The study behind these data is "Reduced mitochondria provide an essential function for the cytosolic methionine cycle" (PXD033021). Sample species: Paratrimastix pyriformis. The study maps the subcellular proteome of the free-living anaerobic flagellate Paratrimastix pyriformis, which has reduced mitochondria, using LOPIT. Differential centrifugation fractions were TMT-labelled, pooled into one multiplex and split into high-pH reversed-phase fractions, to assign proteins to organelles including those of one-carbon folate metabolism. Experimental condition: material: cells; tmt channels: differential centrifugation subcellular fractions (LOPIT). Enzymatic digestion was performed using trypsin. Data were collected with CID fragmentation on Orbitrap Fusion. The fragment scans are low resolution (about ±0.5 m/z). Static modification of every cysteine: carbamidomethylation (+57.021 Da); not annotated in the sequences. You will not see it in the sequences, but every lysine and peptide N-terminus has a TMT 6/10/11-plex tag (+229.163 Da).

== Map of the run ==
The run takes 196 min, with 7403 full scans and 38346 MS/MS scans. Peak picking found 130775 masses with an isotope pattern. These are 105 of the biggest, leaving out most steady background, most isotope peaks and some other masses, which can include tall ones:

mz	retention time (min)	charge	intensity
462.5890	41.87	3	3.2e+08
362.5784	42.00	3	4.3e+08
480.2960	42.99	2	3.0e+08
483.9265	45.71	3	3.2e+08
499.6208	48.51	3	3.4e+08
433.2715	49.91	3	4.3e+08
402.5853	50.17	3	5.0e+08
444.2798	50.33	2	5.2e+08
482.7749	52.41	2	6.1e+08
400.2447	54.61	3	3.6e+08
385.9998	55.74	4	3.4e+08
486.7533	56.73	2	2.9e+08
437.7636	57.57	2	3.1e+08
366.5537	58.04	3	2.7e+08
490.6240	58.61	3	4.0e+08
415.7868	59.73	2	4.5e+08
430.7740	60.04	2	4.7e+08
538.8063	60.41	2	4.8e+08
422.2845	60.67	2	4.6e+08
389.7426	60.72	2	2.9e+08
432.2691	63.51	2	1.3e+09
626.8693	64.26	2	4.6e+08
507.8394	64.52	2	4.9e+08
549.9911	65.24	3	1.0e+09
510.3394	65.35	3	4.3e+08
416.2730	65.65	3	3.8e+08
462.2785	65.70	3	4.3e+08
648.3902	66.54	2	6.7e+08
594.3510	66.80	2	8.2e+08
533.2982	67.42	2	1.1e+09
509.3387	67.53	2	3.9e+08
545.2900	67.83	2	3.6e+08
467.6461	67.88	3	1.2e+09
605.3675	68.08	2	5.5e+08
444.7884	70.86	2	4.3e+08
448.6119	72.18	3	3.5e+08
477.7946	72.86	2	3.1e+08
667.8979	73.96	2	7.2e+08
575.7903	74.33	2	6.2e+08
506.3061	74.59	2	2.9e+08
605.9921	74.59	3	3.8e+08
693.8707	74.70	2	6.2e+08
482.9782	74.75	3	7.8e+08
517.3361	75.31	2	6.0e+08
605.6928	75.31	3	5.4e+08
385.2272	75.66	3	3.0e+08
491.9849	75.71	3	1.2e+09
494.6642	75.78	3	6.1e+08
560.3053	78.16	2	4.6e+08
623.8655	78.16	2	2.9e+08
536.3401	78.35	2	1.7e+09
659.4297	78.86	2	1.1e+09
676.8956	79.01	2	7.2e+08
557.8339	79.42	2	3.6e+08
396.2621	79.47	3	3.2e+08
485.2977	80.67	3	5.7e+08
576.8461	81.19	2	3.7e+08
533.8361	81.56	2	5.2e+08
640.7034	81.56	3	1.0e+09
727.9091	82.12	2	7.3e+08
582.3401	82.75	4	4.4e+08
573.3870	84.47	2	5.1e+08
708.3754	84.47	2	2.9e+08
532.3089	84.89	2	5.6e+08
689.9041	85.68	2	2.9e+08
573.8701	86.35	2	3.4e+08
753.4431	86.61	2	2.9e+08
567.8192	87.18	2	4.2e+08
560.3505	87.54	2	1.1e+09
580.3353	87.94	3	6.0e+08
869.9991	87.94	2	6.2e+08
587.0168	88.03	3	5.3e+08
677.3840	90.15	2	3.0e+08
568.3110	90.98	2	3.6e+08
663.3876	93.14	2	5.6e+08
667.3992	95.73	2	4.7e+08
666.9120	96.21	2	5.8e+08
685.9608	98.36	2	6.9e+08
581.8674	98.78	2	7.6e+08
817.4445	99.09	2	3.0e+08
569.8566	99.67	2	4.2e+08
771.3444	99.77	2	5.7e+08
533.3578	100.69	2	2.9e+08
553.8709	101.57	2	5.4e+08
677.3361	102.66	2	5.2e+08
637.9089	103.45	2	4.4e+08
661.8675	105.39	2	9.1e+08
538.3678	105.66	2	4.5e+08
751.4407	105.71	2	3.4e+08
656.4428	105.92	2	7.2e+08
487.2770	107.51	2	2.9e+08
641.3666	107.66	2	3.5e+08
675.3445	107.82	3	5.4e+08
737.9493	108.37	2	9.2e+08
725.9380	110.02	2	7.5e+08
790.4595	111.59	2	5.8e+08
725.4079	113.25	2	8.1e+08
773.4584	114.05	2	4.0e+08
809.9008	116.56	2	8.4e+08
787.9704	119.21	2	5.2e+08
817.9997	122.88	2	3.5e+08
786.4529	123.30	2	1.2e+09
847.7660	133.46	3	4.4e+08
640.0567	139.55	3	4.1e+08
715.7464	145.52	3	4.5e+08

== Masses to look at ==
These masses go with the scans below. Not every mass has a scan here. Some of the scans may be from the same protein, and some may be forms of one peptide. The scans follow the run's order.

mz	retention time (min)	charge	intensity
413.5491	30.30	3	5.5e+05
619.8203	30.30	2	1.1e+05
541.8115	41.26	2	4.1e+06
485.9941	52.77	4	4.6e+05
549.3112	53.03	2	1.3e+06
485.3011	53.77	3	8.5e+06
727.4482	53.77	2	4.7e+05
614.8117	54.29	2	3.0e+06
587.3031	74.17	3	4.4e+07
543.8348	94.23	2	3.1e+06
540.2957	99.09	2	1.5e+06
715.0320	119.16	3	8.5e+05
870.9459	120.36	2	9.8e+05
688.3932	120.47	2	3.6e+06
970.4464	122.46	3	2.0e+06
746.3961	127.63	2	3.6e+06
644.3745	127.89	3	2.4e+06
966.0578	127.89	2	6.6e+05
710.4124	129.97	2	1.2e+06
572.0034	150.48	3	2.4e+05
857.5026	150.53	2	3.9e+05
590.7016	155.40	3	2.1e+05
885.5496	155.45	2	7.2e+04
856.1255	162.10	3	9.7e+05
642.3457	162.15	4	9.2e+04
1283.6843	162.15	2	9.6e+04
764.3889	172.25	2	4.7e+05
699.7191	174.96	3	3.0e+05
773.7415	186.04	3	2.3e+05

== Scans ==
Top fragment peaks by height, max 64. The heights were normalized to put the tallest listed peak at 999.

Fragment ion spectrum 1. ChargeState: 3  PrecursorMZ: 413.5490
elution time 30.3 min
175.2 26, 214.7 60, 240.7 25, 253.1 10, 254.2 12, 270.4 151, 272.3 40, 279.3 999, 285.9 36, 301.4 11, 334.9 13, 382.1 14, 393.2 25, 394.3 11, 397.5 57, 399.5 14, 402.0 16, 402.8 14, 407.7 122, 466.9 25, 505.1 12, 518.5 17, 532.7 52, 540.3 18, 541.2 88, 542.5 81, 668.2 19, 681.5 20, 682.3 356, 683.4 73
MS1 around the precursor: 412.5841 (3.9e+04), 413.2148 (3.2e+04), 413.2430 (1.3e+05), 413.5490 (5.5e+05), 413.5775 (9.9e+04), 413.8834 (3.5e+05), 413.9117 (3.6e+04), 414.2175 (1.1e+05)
Best candidate: YSSDERPR (confidence 99%)
Source protein: RRM domain-containing protein (PAPYR_2033, A0ABQ8UUN9)
Matched peaks: {"y1": 175.2, "y3^2": 214.7, "y4-18^2": 270.4, "y2": 272.3, "y4^2": 279.3, "b1": 393.2, "b5-18^2": 397.5, "prec-18^3": 407.7, "b7^2": 532.7, "b4": 682.3, "b4 M+1": 683.4}

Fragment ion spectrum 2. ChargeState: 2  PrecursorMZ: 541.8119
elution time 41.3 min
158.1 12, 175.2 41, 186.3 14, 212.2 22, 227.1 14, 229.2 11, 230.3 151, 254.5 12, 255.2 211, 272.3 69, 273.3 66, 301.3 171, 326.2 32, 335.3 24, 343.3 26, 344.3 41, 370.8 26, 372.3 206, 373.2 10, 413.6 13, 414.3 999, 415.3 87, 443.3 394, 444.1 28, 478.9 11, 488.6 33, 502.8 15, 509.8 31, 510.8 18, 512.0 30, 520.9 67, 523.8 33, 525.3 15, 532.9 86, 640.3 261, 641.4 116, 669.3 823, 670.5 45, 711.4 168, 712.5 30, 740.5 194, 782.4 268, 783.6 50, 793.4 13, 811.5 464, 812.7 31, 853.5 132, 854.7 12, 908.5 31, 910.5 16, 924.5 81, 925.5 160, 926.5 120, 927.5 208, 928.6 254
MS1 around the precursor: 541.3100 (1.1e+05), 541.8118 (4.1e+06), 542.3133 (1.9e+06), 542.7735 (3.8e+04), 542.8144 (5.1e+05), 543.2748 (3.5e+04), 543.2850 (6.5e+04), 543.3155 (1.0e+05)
Best candidate: AAAPEAAPR (confidence 99%)
Source protein: RRM domain-containing protein (PAPYR_2033, A0ABQ8UUN9)
Matched peaks: {"y1": 175.2, "y2-17": 255.2, "y2": 272.3, "b1": 301.3, "y3-17": 326.2, "y3": 343.3, "a2": 344.3, "b2": 372.3, "b2 M+1": 373.2, "y4": 414.3, "b3": 443.3, "b3 M+1": 444.1, "prec-18^2": 532.9, "y6": 640.3, "y6 M+1": 641.4, "b5": 669.3, "y7": 711.4, "b6": 740.5, "y8": 782.4, "b7": 811.5, "b8": 908.5}

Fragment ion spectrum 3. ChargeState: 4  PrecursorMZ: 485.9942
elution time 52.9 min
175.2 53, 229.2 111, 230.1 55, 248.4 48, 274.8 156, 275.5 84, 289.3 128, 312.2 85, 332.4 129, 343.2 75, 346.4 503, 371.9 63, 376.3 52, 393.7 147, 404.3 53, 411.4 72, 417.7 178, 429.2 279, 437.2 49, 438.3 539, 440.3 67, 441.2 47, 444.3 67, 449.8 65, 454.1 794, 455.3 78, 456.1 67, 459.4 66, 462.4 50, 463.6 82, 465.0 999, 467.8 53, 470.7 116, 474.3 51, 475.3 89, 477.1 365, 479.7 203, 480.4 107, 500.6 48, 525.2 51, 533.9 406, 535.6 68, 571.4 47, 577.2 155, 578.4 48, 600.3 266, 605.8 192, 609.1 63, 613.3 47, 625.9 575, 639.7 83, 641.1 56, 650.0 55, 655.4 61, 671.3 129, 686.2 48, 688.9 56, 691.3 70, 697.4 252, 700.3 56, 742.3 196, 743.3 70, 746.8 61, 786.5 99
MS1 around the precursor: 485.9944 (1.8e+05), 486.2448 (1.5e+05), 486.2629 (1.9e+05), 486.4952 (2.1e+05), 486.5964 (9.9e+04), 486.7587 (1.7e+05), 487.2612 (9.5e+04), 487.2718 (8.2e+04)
Best candidate: LPHNPYDPDDVHHR (confidence 99%)
Source protein: Endonuclease/exonuclease/phosphatase domain-containing protein (PAPYR_6725, A0ABQ8UJ20)
Matched peaks: {"y1": 175.2, "y4^2": 274.8, "b3^2": 289.3, "y2": 312.2, "y5^2": 332.4, "b1": 343.2, "b4^2": 346.4, "y10^3": 417.7, "y7^2": 438.3, "b2": 440.3, "b7^2 or y13^3": 533.9, "y9^2 or b3": 577.2, "y10^2": 625.9, "b9^2": 639.7, "b4": 691.3, "b10^2": 697.4, "y12-18^2": 742.3, "b11^2": 746.8}

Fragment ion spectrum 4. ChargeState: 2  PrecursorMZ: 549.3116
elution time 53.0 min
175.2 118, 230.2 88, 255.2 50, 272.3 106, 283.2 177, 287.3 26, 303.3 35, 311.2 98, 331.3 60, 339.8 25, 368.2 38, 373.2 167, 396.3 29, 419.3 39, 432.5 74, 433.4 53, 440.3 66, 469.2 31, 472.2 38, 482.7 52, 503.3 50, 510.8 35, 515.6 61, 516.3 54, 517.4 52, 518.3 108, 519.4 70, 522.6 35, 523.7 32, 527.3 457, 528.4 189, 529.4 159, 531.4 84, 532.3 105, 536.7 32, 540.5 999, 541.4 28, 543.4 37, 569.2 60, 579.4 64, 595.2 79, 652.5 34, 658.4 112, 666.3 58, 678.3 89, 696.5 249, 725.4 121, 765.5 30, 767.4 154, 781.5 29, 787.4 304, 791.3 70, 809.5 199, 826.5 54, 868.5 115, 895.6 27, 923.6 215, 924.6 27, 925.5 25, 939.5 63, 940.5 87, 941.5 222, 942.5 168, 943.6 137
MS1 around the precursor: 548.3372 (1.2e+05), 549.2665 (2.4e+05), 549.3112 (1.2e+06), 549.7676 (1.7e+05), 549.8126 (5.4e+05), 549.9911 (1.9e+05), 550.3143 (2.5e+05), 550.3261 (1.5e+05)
Best candidate: TTYTLNR (confidence 99%)
Source protein: RRM domain-containing protein (PAPYR_1547, A0ABQ8UUV6)
Matched peaks: {"y1": 175.2, "a1": 303.3, "b1": 331.3, "b2": 432.5, "y4": 503.3, "prec-18^2": 540.5, "b4": 696.5, "y6": 767.4, "b5": 809.5, "a6": 895.6, "b6": 923.6, "b6 M+1": 924.6}

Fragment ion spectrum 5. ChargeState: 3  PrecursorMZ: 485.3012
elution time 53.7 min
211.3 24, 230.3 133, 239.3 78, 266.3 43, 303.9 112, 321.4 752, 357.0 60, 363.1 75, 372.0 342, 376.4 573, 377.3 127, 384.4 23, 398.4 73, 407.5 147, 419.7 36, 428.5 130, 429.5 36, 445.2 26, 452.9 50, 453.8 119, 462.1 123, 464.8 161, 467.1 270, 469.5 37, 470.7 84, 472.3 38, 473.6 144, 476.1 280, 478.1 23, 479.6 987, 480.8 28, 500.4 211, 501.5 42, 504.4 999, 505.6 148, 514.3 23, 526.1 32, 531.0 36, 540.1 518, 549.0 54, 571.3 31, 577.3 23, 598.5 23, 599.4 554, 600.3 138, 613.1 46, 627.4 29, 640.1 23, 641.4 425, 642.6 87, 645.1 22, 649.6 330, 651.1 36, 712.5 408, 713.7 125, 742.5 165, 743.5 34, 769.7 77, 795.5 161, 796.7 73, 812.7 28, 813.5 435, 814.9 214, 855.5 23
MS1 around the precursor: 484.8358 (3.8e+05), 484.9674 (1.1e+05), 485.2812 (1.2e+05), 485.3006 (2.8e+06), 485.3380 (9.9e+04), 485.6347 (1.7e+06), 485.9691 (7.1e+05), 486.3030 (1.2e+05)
Best candidate: AGAAVLTHQK (confidence 99%)
Source protein: Uncharacterized protein (PAPYR_6161, A0ABQ8UHC3)
Matched peaks: {"y3^2": 321.4, "b6^2": 357.0, "y4^2": 372.0, "y1": 376.4, "y1 M+1": 377.3, "b7^2": 407.5, "y5^2": 428.5, "b8^2": 476.1, "y6^2": 478.1, "prec-18^3": 479.6, "b4": 500.4, "b4 M+1": 501.5, "y2": 504.4, "y2 M+1": 505.6, "b9^2": 540.1, "y8^2": 549.0, "y9^2": 577.3, "b5": 599.4, "b5 M+1": 600.3, "y3": 641.4, "b6": 712.5, "y4": 742.5, "y4 M+1": 743.5, "b7": 813.5, "y5": 855.5}

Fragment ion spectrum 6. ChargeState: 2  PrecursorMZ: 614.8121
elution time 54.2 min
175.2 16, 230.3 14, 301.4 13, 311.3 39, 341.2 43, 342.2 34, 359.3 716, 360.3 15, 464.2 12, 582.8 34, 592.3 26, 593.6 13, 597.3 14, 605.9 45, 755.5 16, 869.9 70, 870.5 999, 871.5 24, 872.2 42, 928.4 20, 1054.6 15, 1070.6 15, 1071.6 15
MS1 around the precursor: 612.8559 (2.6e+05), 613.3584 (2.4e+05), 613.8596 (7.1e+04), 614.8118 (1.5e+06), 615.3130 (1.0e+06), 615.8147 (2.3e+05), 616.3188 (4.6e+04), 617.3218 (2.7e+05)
Best candidate: AYQYDPSR (confidence 99%)
Source protein: GPI transamidase component PIG-T (PAPYR_3965, A0ABQ8UN67)
Matched peaks: {"y1": 175.2, "y3-18": 341.2, "y3": 359.3, "y3 M+1": 360.3, "b3": 592.3, "prec-18^2": 605.9, "b4": 755.5, "b5": 870.5, "b5 M+1": 871.5, "b7": 1054.6}

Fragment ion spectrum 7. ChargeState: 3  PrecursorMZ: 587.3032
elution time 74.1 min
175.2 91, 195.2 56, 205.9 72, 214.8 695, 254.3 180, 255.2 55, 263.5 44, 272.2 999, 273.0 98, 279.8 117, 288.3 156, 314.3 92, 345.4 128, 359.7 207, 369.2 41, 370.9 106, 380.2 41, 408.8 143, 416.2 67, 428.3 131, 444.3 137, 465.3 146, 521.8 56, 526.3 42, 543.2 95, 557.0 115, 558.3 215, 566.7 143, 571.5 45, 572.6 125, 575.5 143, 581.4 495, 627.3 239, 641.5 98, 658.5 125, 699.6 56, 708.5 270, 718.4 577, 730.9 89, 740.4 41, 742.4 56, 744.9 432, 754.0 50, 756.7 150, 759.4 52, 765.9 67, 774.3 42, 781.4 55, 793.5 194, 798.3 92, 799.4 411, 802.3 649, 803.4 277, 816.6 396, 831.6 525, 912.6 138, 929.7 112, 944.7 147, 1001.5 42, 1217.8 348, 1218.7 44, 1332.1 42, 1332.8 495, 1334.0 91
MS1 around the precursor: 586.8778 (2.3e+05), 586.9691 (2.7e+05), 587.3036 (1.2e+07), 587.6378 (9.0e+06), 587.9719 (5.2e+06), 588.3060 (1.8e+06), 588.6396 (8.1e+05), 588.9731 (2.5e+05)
Best candidate: DVNCLIGTDDRPR (confidence 99%)
Source protein: RRM domain-containing protein (PAPYR_2033, A0ABQ8UUN9)
Matched peaks: {"y1": 175.2, "y3^2": 214.8, "y2": 272.2, "b3^2": 279.8, "b1": 345.4, "y6^2": 380.2, "y7^2": 408.8, "y3": 428.3, "b2": 444.3, "y8^2": 465.3, "y9^2": 521.8, "b8-18^2 or y4": 543.2, "b3": 558.3, "prec-18^3": 581.4, "y5-17": 641.5, "y5": 658.5, "y12-18^2": 699.6, "y12^2": 708.5, "b4": 718.4, "b11^2": 744.9, "y6": 759.4, "b12^2": 793.5, "y7": 816.6, "b5": 831.6, "y8-17": 912.6, "y8": 929.7, "b6": 944.7, "b7": 1001.5, "b9": 1217.8, "b9 M+1": 1218.7, "b10": 1332.8, "b10 M+1": 1334.0}

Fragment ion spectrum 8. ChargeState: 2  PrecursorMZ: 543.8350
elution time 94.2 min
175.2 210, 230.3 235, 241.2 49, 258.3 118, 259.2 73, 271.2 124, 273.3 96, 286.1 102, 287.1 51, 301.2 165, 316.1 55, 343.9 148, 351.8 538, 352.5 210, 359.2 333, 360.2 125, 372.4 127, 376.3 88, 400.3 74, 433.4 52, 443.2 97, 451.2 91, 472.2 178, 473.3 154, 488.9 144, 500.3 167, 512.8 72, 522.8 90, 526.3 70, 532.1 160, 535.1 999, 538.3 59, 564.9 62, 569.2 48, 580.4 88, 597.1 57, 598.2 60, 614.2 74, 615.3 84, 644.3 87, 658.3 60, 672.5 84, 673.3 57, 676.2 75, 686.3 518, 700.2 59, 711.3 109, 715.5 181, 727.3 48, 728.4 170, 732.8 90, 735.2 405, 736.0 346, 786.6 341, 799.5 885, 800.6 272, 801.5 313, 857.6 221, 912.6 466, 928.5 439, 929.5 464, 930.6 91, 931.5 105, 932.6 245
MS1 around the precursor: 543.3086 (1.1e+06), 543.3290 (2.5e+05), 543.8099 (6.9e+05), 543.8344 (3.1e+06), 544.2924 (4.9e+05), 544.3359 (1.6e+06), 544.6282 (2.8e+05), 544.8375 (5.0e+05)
Best candidate: AAAGWLIR (confidence 95%)
Source protein: GPI transamidase component PIG-T (PAPYR_3965, A0ABQ8UN67)
Matched peaks: {"y1": 175.2, "y2-17": 271.2, "a1": 273.3, "b1": 301.2, "b2": 372.4, "b3": 443.2, "b4": 500.3, "prec-18^2": 535.1, "y5": 644.3, "a5": 658.3, "b5": 686.3, "y6": 715.5, "y7": 786.6, "b6": 799.5, "b6 M+1": 800.6, "b7": 912.6}

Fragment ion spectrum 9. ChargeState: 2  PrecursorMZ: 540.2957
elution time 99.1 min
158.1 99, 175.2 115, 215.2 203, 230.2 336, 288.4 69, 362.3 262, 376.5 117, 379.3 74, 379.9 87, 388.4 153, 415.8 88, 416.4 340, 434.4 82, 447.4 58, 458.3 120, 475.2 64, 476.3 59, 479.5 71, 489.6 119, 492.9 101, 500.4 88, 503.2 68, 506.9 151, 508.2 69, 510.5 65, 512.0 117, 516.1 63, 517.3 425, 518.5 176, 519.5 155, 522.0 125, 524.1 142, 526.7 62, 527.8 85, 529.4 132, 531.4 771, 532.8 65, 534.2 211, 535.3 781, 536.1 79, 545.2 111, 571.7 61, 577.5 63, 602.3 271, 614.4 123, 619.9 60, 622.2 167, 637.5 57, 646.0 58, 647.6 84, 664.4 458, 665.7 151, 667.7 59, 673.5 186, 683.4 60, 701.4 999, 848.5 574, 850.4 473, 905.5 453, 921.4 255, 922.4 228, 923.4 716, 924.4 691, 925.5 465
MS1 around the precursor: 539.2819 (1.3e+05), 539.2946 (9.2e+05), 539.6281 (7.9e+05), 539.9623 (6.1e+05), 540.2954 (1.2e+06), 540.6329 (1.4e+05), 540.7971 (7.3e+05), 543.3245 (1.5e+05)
Best candidate: WEGVFGR (confidence 85%)
Source protein: RRM domain-containing protein (PAPYR_1547, A0ABQ8UUV6)
Matched peaks: {"y1-17": 158.1, "y1": 175.2, "y2-17": 215.2, "y3-17": 362.3, "y3": 379.3, "a1": 388.4, "b1": 416.4, "a2": 517.3, "prec-18^2": 531.4, "y5": 535.3, "b2": 545.2, "b3": 602.3, "y6": 664.4, "b4-18": 683.4, "b4": 701.4, "b5": 848.5, "b6": 905.5}

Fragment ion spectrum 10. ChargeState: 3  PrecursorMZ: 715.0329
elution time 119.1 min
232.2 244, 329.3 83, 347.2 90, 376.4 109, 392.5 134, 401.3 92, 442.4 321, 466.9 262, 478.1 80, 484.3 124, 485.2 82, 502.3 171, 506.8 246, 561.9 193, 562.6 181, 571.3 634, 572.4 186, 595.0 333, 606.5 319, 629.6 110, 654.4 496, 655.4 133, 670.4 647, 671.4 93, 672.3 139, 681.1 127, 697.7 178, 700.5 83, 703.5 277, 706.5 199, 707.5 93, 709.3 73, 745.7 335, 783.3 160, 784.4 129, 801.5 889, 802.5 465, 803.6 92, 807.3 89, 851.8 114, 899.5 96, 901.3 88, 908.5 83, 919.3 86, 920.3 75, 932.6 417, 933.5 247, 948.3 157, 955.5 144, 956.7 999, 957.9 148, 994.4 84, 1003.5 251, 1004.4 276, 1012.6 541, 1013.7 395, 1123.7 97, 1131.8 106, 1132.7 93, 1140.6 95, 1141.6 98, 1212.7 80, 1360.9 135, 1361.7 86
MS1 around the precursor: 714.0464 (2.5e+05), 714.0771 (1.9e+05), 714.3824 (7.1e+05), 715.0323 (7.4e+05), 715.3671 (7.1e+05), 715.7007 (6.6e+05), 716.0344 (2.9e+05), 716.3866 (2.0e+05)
Best candidate: VIPDFMAQGGDIVSHDGR (confidence 99%)
Source protein: Peptidyl-prolyl cis-trans isomerase H (PAPYR_7000, A0ABQ8UFH8)
Matched peaks: {"y2": 232.2, "b1": 329.3, "y3": 347.2, "b2": 442.4, "y9^2": 478.1, "y4": 484.3, "y10^2": 506.8, "y5": 571.3, "y5 M+1": 572.4, "b9^2": 595.0, "y12^2": 606.5, "b4": 654.4, "b4 M+1": 655.4, "y6": 670.4, "y6 M+1": 671.4, "b11^2": 681.1, "prec-18^3": 709.3, "y14^2": 745.7, "y7": 783.3, "b5": 801.5, "b5 M+1": 802.5, "y16^2": 851.8, "b6": 932.6, "b6 M+1": 933.5, "y9": 955.5, "b16^2": 956.7, "b7": 1003.5, "y10": 1012.6, "y10 M+1": 1013.7, "b8": 1131.8, "b8 M+1": 1132.7, "y11": 1140.6, "b11": 1360.9, "b11 M+1": 1361.7}

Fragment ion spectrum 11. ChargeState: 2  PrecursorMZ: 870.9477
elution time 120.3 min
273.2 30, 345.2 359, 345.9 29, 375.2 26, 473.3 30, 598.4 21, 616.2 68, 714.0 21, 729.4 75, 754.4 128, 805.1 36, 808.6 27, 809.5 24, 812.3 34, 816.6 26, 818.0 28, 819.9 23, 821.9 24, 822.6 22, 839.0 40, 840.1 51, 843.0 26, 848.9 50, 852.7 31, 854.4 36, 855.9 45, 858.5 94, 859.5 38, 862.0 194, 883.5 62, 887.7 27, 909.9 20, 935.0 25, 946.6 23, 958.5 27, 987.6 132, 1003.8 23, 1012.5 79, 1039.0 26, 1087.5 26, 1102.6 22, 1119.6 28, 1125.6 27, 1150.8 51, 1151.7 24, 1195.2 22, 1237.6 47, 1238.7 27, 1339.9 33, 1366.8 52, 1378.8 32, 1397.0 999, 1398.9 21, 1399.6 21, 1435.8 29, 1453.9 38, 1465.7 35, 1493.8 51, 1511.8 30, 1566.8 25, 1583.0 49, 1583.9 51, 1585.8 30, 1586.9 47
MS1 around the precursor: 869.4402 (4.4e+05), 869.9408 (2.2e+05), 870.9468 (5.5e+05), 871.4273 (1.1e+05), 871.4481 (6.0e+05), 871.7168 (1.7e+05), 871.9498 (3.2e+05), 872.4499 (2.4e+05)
Best candidate: N[Deamidated]GTLIEEYSESIR (confidence 99%)
Source protein: Phospholipid-transporting ATPase (PAPYR_2665, A0ABQ8URX3)
Matched peaks: {"b1": 345.2, "y3": 375.2, "b4-18": 598.4, "b5": 729.4, "y6": 754.4, "b6": 858.5, "b6 M+1": 859.5, "prec-18^2": 862.0, "y7": 883.5, "b7": 987.6, "y8": 1012.5, "y9": 1125.6, "b8": 1150.8, "b8 M+1": 1151.7, "b9": 1237.6, "b10": 1366.8, "y12-18": 1378.8, "y12": 1397.0, "b11-18": 1435.8, "b12": 1566.8}

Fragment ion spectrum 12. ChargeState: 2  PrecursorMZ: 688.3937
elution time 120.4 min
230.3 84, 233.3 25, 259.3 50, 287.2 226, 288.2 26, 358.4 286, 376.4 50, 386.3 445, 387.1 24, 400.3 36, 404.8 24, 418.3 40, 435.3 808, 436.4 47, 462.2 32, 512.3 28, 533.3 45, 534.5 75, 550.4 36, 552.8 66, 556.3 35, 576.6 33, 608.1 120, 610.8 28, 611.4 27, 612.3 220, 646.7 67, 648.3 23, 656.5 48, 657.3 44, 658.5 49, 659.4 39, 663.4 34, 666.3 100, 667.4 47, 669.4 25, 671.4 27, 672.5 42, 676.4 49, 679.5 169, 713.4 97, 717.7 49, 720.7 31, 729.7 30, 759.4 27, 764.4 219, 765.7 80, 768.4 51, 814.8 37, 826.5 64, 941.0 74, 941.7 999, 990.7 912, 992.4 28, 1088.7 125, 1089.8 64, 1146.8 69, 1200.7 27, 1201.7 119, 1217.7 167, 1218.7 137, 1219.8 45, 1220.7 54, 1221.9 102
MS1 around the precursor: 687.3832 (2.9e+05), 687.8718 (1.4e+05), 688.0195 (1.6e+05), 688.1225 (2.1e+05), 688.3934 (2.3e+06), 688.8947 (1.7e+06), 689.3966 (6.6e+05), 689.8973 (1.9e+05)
Best candidate: GVPETLDFLR (confidence 99%)
Source protein: Phospholipid-transporting ATPase (PAPYR_2665, A0ABQ8URX3)
Matched peaks: {"a1": 259.3, "b1": 287.2, "y2": 288.2, "a2": 358.4, "b2": 386.3, "y3-17": 418.3, "y3": 435.3, "y3 M+1": 436.4, "y4-17": 533.3, "y4": 550.4, "b4": 612.3, "y5": 663.4, "prec-18^2": 679.5, "b5": 713.4, "y6": 764.4, "b6": 826.5, "b7": 941.7, "y8": 990.7, "b8": 1088.7, "b9": 1201.7}

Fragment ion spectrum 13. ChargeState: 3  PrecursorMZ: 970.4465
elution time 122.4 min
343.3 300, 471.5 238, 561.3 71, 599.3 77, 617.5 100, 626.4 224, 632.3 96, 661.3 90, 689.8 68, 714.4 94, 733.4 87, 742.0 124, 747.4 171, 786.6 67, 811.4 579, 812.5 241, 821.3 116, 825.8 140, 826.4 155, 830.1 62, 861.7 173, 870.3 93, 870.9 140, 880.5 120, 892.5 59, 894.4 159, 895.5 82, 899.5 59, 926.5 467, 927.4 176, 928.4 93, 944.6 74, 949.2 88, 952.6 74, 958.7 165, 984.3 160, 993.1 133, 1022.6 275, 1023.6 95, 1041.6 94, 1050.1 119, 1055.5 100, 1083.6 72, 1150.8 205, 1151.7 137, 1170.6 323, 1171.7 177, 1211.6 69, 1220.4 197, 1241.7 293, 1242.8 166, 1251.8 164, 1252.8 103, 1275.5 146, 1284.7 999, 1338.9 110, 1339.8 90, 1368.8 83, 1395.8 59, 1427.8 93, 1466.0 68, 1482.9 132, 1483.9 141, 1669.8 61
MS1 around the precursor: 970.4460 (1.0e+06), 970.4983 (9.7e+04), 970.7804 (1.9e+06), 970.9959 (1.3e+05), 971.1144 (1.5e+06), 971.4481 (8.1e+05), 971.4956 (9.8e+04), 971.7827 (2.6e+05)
Best candidate: MSLADFQQTSGSWADEDPDQQPAR (confidence 99%)
Source protein: RRM domain-containing protein (PAPYR_2033, A0ABQ8UUN9)
Matched peaks: {"y3": 343.3, "y4": 471.5, "b3": 561.3, "y5": 599.3, "b4": 632.3, "y6 or y12^2": 714.4, "b12^2": 742.0, "b5": 747.4, "y14^2": 786.6, "y7": 811.4, "y7 M+1": 812.5, "y15^2": 830.1, "b14-18^2": 861.7, "y16^2": 880.5, "b6": 894.4, "b6 M+1": 895.5, "y8": 926.5, "y8 M+1": 927.4, "y17^2": 944.6, "b7": 1022.6, "b7 M+1": 1023.6, "b17^2": 1050.1, "y9": 1055.5, "b8": 1150.8, "b8 M+1": 1151.7, "y10": 1170.6, "y10 M+1": 1171.7, "b20^2": 1220.4, "y11": 1241.7, "y11 M+1": 1242.8, "b9": 1251.8, "b9 M+1": 1252.8, "y23^2 or b21-18^2": 1275.5, "b10": 1338.9, "b10 M+1": 1339.8, "b11": 1395.8, "y12": 1427.8, "b12": 1482.9, "b12 M+1": 1483.9}

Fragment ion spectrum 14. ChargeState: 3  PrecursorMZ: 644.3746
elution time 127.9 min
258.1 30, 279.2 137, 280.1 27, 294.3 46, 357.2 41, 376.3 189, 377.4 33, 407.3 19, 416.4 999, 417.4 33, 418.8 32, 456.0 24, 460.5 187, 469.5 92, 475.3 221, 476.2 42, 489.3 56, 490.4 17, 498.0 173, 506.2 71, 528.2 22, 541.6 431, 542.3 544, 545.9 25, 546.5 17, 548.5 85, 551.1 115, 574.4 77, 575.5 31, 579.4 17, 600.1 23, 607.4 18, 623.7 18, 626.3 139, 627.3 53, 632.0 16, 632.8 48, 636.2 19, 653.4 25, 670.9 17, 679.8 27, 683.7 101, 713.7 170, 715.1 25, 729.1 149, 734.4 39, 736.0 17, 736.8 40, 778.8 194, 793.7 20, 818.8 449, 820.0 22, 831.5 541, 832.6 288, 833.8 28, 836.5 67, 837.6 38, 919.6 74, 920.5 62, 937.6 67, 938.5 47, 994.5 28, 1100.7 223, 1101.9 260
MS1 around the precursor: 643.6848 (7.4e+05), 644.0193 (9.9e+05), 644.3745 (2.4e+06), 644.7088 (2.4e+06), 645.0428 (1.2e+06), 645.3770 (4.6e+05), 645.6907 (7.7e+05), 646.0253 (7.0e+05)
Best candidate: DPLAPLTYPCVVK (confidence 99%)
Source protein: ATP-grasp domain-containing protein (PAPYR_3956, A0ABQ8UL09)
Matched peaks: {"y1": 376.3, "y1 M+1": 377.4, "y5^2": 416.4, "b6^2": 418.8, "b7-18^2": 460.5, "b7^2": 469.5, "y2": 475.3, "y2 M+1": 476.2, "y6^2": 498.0, "b8-18^2": 542.3, "y7^2": 548.5, "b8^2": 551.1, "y3": 574.4, "y3 M+1": 575.5, "b4": 626.3, "b4 M+1": 627.3, "y9^2": 653.4, "b11^2": 729.1, "y4": 734.4, "b12^2": 778.8, "y5": 831.5, "y5 M+1": 832.6, "b6": 836.5, "b6 M+1": 837.6, "b7-18": 919.6, "b7": 937.6, "b7 M+1": 938.5, "y6": 994.5, "b8": 1100.7}

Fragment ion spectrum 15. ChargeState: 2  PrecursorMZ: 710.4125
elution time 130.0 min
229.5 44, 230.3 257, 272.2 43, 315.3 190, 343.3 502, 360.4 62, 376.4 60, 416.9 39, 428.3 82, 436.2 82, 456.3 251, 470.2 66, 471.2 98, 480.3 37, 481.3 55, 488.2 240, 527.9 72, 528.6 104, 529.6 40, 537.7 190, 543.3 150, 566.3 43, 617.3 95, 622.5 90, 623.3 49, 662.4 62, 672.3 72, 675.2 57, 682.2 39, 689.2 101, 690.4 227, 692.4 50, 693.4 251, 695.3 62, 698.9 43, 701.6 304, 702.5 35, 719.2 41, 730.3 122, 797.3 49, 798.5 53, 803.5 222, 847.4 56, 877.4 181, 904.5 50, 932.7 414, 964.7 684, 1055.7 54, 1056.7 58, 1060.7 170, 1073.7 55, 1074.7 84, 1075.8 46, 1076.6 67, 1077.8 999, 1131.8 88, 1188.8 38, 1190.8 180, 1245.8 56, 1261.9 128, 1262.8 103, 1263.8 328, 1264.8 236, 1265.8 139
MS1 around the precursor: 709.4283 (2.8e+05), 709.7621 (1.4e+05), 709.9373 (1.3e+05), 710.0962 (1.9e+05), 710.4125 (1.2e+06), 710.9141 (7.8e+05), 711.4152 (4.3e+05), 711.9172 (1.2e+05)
Best candidate: LISFLEQAGGR (confidence 99%)
Source protein: non-specific serine/threonine protein kinase (PAPYR_5415, A0ABQ8ULP0)
Matched peaks: {"y3-17": 272.2, "a1": 315.3, "b1": 343.3, "a2": 428.3, "b2": 456.3, "y5-18": 470.2, "y5-17": 471.2, "y5": 488.2, "b3": 543.3, "y6": 617.3, "a4": 662.4, "b4-18": 672.3, "b4": 690.4, "prec-18^2": 701.6, "y7": 730.3, "b5": 803.5, "y8": 877.4, "a6": 904.5, "b6": 932.7, "y9": 964.7, "b7": 1060.7, "y10": 1077.8, "b10": 1245.8}

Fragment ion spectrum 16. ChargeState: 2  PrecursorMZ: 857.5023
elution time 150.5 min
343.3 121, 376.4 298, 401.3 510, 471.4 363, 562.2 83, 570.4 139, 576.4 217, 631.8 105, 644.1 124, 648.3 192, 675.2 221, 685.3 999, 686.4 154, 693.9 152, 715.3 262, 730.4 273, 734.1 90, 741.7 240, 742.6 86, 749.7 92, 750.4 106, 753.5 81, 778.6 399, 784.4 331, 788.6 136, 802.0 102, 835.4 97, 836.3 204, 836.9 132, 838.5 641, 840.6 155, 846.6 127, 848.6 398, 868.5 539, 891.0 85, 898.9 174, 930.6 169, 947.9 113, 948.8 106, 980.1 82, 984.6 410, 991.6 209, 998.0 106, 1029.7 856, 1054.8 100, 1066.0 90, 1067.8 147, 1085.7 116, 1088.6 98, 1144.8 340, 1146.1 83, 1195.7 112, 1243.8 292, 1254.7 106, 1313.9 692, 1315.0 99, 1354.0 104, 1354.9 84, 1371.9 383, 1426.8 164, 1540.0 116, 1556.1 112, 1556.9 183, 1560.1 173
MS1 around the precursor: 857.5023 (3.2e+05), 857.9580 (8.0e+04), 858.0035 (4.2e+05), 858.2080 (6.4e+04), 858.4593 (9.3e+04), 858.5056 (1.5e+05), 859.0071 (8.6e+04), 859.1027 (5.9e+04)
Best candidate: LQVDVAETIDLLR (confidence 99%)
Source protein: Phospholipid-transporting ATPase (PAPYR_2665, A0ABQ8URX3)
Matched peaks: {"b1": 343.3, "y3": 401.3, "b2": 471.4, "b3": 570.4, "b4": 685.3, "b4 M+1": 686.4, "y6": 730.4, "b5": 784.4, "b6-17": 838.5, "prec-18^2": 848.6, "y8": 930.6, "b7": 984.6, "y9": 1029.7, "b8-18": 1067.8, "b8": 1085.7, "y10": 1144.8, "y11": 1243.8, "b10": 1313.9, "b10 M+1": 1315.0, "y12": 1371.9, "b11": 1426.8, "b12": 1540.0}

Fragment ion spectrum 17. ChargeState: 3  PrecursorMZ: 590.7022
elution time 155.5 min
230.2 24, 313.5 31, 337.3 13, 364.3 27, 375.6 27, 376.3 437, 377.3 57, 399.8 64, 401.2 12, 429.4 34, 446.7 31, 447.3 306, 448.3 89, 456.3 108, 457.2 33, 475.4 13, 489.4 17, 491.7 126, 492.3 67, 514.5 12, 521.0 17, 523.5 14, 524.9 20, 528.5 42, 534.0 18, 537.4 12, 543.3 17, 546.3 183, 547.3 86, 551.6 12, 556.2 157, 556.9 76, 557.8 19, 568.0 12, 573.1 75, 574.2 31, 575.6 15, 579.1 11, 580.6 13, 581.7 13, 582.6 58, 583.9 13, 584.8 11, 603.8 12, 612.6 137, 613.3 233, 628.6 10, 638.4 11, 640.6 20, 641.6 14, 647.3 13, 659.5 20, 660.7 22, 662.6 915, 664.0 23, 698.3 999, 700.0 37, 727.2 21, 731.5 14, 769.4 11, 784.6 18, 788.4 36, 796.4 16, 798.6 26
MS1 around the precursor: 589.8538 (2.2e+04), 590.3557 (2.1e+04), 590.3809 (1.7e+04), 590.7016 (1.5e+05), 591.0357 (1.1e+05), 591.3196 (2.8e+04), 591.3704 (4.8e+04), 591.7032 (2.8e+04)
Best candidate: AAAAAAAALAELVAK (confidence 99%)
Source protein: RRM domain-containing protein (PAPYR_1547, A0ABQ8UUV6)
Matched peaks: {"b7^2": 364.3, "y1": 376.3, "y1 M+1": 377.3, "b8^2": 399.8, "y2-18": 429.4, "y2": 447.3, "y2 M+1": 448.3, "b9^2": 456.3, "b10^2": 491.7, "y3": 546.3, "y3 M+1": 547.3, "b11^2": 556.2, "b12^2": 613.3, "y4": 659.5, "b13^2": 662.6, "b14^2": 698.3, "y13^2": 700.0, "y5": 788.4, "b8": 798.6}

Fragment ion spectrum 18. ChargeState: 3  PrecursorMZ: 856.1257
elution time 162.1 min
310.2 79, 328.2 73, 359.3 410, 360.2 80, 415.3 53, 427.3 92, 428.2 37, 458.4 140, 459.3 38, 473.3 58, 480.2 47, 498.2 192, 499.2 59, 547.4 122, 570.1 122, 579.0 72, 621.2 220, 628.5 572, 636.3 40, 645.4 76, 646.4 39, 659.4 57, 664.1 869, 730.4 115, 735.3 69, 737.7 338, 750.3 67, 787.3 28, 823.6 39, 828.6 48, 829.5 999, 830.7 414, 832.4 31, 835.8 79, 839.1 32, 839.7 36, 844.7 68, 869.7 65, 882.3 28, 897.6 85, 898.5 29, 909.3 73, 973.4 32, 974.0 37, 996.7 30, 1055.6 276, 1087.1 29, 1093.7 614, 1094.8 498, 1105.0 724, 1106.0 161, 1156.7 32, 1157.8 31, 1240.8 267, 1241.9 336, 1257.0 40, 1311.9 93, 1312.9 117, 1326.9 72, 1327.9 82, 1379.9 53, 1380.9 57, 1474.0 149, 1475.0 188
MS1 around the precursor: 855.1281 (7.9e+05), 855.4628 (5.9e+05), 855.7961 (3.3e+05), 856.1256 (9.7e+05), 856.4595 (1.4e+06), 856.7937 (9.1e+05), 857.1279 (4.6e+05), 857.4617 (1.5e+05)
Best candidate: AAMGVAVPTEVAFPVFEYVPSR (confidence 99%)
Source protein: GPI transamidase component PIG-T (PAPYR_3965, A0ABQ8UN67)
Matched peaks: {"y3": 359.3, "y3 M+1": 360.2, "y4": 458.4, "y4 M+1": 459.3, "y9^2": 547.4, "b11^2": 628.5, "b5": 659.4, "b12^2": 664.1, "b6": 730.4, "b13^2": 737.7, "y6": 750.3, "b7": 829.5, "b7 M+1": 830.7, "b15^2": 835.8, "y15^2": 869.7, "y7": 897.6, "y7 M+1": 898.5, "b16^2": 909.3, "y8": 996.7, "y9": 1093.7, "y9 M+1": 1094.8, "b19^2": 1105.0, "b10": 1156.7, "y10": 1240.8, "y11": 1311.9, "b12": 1326.9, "b13": 1474.0}

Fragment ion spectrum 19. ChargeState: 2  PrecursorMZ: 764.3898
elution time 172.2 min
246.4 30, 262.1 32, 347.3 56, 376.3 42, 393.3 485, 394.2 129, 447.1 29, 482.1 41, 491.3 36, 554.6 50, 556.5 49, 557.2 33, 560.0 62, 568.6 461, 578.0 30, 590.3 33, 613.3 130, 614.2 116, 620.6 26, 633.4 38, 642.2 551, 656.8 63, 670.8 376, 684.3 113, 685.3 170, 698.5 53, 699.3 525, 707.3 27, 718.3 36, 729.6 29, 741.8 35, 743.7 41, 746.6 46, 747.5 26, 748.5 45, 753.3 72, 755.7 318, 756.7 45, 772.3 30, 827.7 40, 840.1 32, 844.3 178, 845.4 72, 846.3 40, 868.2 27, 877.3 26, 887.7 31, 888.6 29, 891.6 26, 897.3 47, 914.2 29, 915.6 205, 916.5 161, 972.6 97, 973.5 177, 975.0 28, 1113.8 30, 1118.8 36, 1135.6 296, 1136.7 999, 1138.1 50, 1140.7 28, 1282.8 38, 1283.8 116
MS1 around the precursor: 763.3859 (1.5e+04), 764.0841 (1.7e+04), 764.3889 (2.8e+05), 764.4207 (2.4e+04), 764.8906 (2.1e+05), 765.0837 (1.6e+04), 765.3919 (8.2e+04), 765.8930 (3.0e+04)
Best candidate: WIDEAAGYFGGL (confidence 99%)
Source protein: ATP-grasp domain-containing protein (PAPYR_3956, A0ABQ8UL09)
Matched peaks: {"y4-17": 376.3, "y4": 393.3, "y4 M+1": 394.2, "y6": 613.3, "y7": 684.3, "prec-18^2": 755.7, "b5": 844.3, "b5 M+1": 845.4, "b6": 915.6, "b7": 972.6, "b8": 1135.6, "b9": 1282.8}

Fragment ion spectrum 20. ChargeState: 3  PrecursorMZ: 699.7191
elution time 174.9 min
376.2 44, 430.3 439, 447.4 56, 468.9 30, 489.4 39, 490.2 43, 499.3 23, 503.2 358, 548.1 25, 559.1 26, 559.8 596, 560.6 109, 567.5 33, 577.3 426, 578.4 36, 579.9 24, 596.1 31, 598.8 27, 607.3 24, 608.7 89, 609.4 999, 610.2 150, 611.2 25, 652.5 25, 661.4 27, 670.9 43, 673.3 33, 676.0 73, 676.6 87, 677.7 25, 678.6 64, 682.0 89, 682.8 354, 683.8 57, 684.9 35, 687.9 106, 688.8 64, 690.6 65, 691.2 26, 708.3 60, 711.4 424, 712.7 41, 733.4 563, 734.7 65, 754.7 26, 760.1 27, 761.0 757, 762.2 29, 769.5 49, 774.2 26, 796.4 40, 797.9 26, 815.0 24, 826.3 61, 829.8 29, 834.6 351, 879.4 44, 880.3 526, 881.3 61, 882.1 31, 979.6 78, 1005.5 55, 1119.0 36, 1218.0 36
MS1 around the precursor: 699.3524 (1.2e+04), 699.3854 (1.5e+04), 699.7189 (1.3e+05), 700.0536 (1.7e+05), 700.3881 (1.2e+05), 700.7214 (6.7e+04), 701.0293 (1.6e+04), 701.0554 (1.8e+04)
Best candidate: FMVTPEALVFGVFPSAR (confidence 99%)
Source protein: RRM domain-containing protein (PAPYR_1547, A0ABQ8UUV6)
Matched peaks: {"y4": 430.3, "b8^2": 559.8, "y5": 577.3, "y5 M+1": 578.4, "b3": 607.3, "b9^2": 609.4, "y6": 676.6, "y6 M+1": 677.7, "b10^2": 682.8, "b4": 708.3, "b11^2": 711.4, "y7": 733.4, "b12^2": 761.0, "b13^2": 834.6, "y8": 880.3, "y8 M+1": 881.3, "y9": 979.6, "b7": 1005.5}

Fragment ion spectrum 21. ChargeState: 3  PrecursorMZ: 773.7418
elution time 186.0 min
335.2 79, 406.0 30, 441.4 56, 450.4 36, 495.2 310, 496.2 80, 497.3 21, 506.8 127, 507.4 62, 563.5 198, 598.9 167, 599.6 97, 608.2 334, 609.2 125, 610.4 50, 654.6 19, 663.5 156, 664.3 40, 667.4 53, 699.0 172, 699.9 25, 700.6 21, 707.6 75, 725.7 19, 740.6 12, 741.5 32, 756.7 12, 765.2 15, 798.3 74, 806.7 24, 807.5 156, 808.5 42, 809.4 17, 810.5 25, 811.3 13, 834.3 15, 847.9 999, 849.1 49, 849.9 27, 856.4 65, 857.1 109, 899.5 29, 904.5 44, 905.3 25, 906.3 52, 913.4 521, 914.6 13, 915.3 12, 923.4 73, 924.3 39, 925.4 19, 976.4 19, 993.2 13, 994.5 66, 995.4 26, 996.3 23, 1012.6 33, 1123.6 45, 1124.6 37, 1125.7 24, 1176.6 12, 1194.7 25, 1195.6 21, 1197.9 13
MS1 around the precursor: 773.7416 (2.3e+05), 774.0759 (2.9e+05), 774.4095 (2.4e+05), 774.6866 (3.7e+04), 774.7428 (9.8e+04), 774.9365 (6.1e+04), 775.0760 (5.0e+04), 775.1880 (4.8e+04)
Best candidate: LAPVMSALLAEADTVICCR (confidence 99%)
Source protein: Phospholipid-transporting ATPase (PAPYR_2665, A0ABQ8URX3)
Matched peaks: {"y2": 335.2, "y3": 495.2, "y3 M+1": 496.2, "b8^2": 506.8, "b9^2": 563.5, "b10^2": 598.9, "y4": 608.2, "y4 M+1": 609.2, "b11^2": 663.5, "b12^2": 699.0, "b5": 741.5, "b6-18": 810.5, "b6-18 M+1": 811.3, "b15-18^2": 847.9, "b15^2": 856.4, "b7": 899.5, "b16^2": 913.4, "y7": 923.4, "y7 M+1": 924.3, "b8": 1012.6, "y9": 1123.6, "y9 M+1": 1124.6}

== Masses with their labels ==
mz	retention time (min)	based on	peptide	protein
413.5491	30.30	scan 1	YSSDERPR	RRM domain-containing protein (A0ABQ8UUN9)
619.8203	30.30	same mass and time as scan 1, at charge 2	YSSDERPR	RRM domain-containing protein (A0ABQ8UUN9)
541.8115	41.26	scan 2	AAAPEAAPR	RRM domain-containing protein (A0ABQ8UUN9)
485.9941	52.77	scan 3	LPHNPYDPDDVHHR	Endonuclease/exonuclease/phosphatase domain-containing protein (A0ABQ8UJ20)
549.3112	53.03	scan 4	TTYTLNR	RRM domain-containing protein (A0ABQ8UUV6)
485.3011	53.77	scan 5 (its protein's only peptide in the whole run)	AGAAVLTHQK	Uncharacterized protein (A0ABQ8UHC3) (rests on one peptide)
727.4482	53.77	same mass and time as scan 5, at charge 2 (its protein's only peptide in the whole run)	AGAAVLTHQK	Uncharacterized protein (A0ABQ8UHC3) (rests on one peptide)
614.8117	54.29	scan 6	AYQYDPSR	GPI transamidase component PIG-T (A0ABQ8UN67)
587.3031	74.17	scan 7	DVNCLIGTDDRPR	RRM domain-containing protein (A0ABQ8UUN9)
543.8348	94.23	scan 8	AAAGWLIR	GPI transamidase component PIG-T (A0ABQ8UN67)
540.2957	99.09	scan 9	WEGVFGR	RRM domain-containing protein (A0ABQ8UUV6)
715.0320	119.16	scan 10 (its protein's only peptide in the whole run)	VIPDFMAQGGDIVSHDGR	Peptidyl-prolyl cis-trans isomerase H (A0ABQ8UFH8) (rests on one peptide)
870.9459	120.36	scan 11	N[Deamidated]GTLIEEYSESIR	Phospholipid-transporting ATPase (A0ABQ8URX3)
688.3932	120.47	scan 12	GVPETLDFLR	Phospholipid-transporting ATPase (A0ABQ8URX3)
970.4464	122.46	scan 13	MSLADFQQTSGSWADEDPDQQPAR	RRM domain-containing protein (A0ABQ8UUN9)
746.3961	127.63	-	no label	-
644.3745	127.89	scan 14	DPLAPLTYPCVVK	ATP-grasp domain-containing protein (A0ABQ8UL09)
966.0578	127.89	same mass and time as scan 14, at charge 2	DPLAPLTYPCVVK	ATP-grasp domain-containing protein (A0ABQ8UL09)
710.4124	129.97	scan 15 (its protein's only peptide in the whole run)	LISFLEQAGGR	non-specific serine/threonine protein kinase (A0ABQ8ULP0) (rests on one peptide)
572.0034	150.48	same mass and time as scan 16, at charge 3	LQVDVAETIDLLR	Phospholipid-transporting ATPase (A0ABQ8URX3)
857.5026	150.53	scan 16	LQVDVAETIDLLR	Phospholipid-transporting ATPase (A0ABQ8URX3)
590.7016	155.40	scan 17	AAAAAAAALAELVAK	RRM domain-containing protein (A0ABQ8UUV6)
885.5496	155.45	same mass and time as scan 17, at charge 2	AAAAAAAALAELVAK	RRM domain-containing protein (A0ABQ8UUV6)
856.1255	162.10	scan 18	AAMGVAVPTEVAFPVFEYVPSR	GPI transamidase component PIG-T (A0ABQ8UN67)
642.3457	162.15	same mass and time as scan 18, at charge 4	AAMGVAVPTEVAFPVFEYVPSR	GPI transamidase component PIG-T (A0ABQ8UN67)
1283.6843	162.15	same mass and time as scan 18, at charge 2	AAMGVAVPTEVAFPVFEYVPSR	GPI transamidase component PIG-T (A0ABQ8UN67)
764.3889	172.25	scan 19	WIDEAAGYFGGL	ATP-grasp domain-containing protein (A0ABQ8UL09)
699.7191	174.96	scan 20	FMVTPEALVFGVFPSAR	RRM domain-containing protein (A0ABQ8UUV6)
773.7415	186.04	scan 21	LAPVMSALLAEADTVICCR	Phospholipid-transporting ATPase (A0ABQ8URX3)

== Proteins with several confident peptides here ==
- Scans 1, 2, 7 and 13: 4 peptides of RRM domain-containing protein (PAPYR_2033, A0ABQ8UUN9). These scans cover residues 5-28, 49-57, 142-149 and 195-207 of its 281 residues.
- Scans 4, 9, 17 and 20: 4 peptides of RRM domain-containing protein (PAPYR_1547, A0ABQ8UUV6). These scans cover residues 117-131, 320-326, 582-598 and 648-654 of its 736 residues.
- Scans 6, 8 and 18: 3 peptides of GPI transamidase component PIG-T (PAPYR_3965, A0ABQ8UN67). These scans cover residues 335-342, 416-437 and 588-595 of its 602 residues.
- Scans 11, 12, 16 and 21: 4 peptides of Phospholipid-transporting ATPase (PAPYR_2665, A0ABQ8URX3). These scans cover residues 64-76, 498-507, 702-714 and 813-831 of its 1181 residues.
- Scans 14 and 19: 2 peptides of ATP-grasp domain-containing protein (PAPYR_3956, A0ABQ8UL09). These scans cover residues 190-202 and 287-298 of its 386 residues.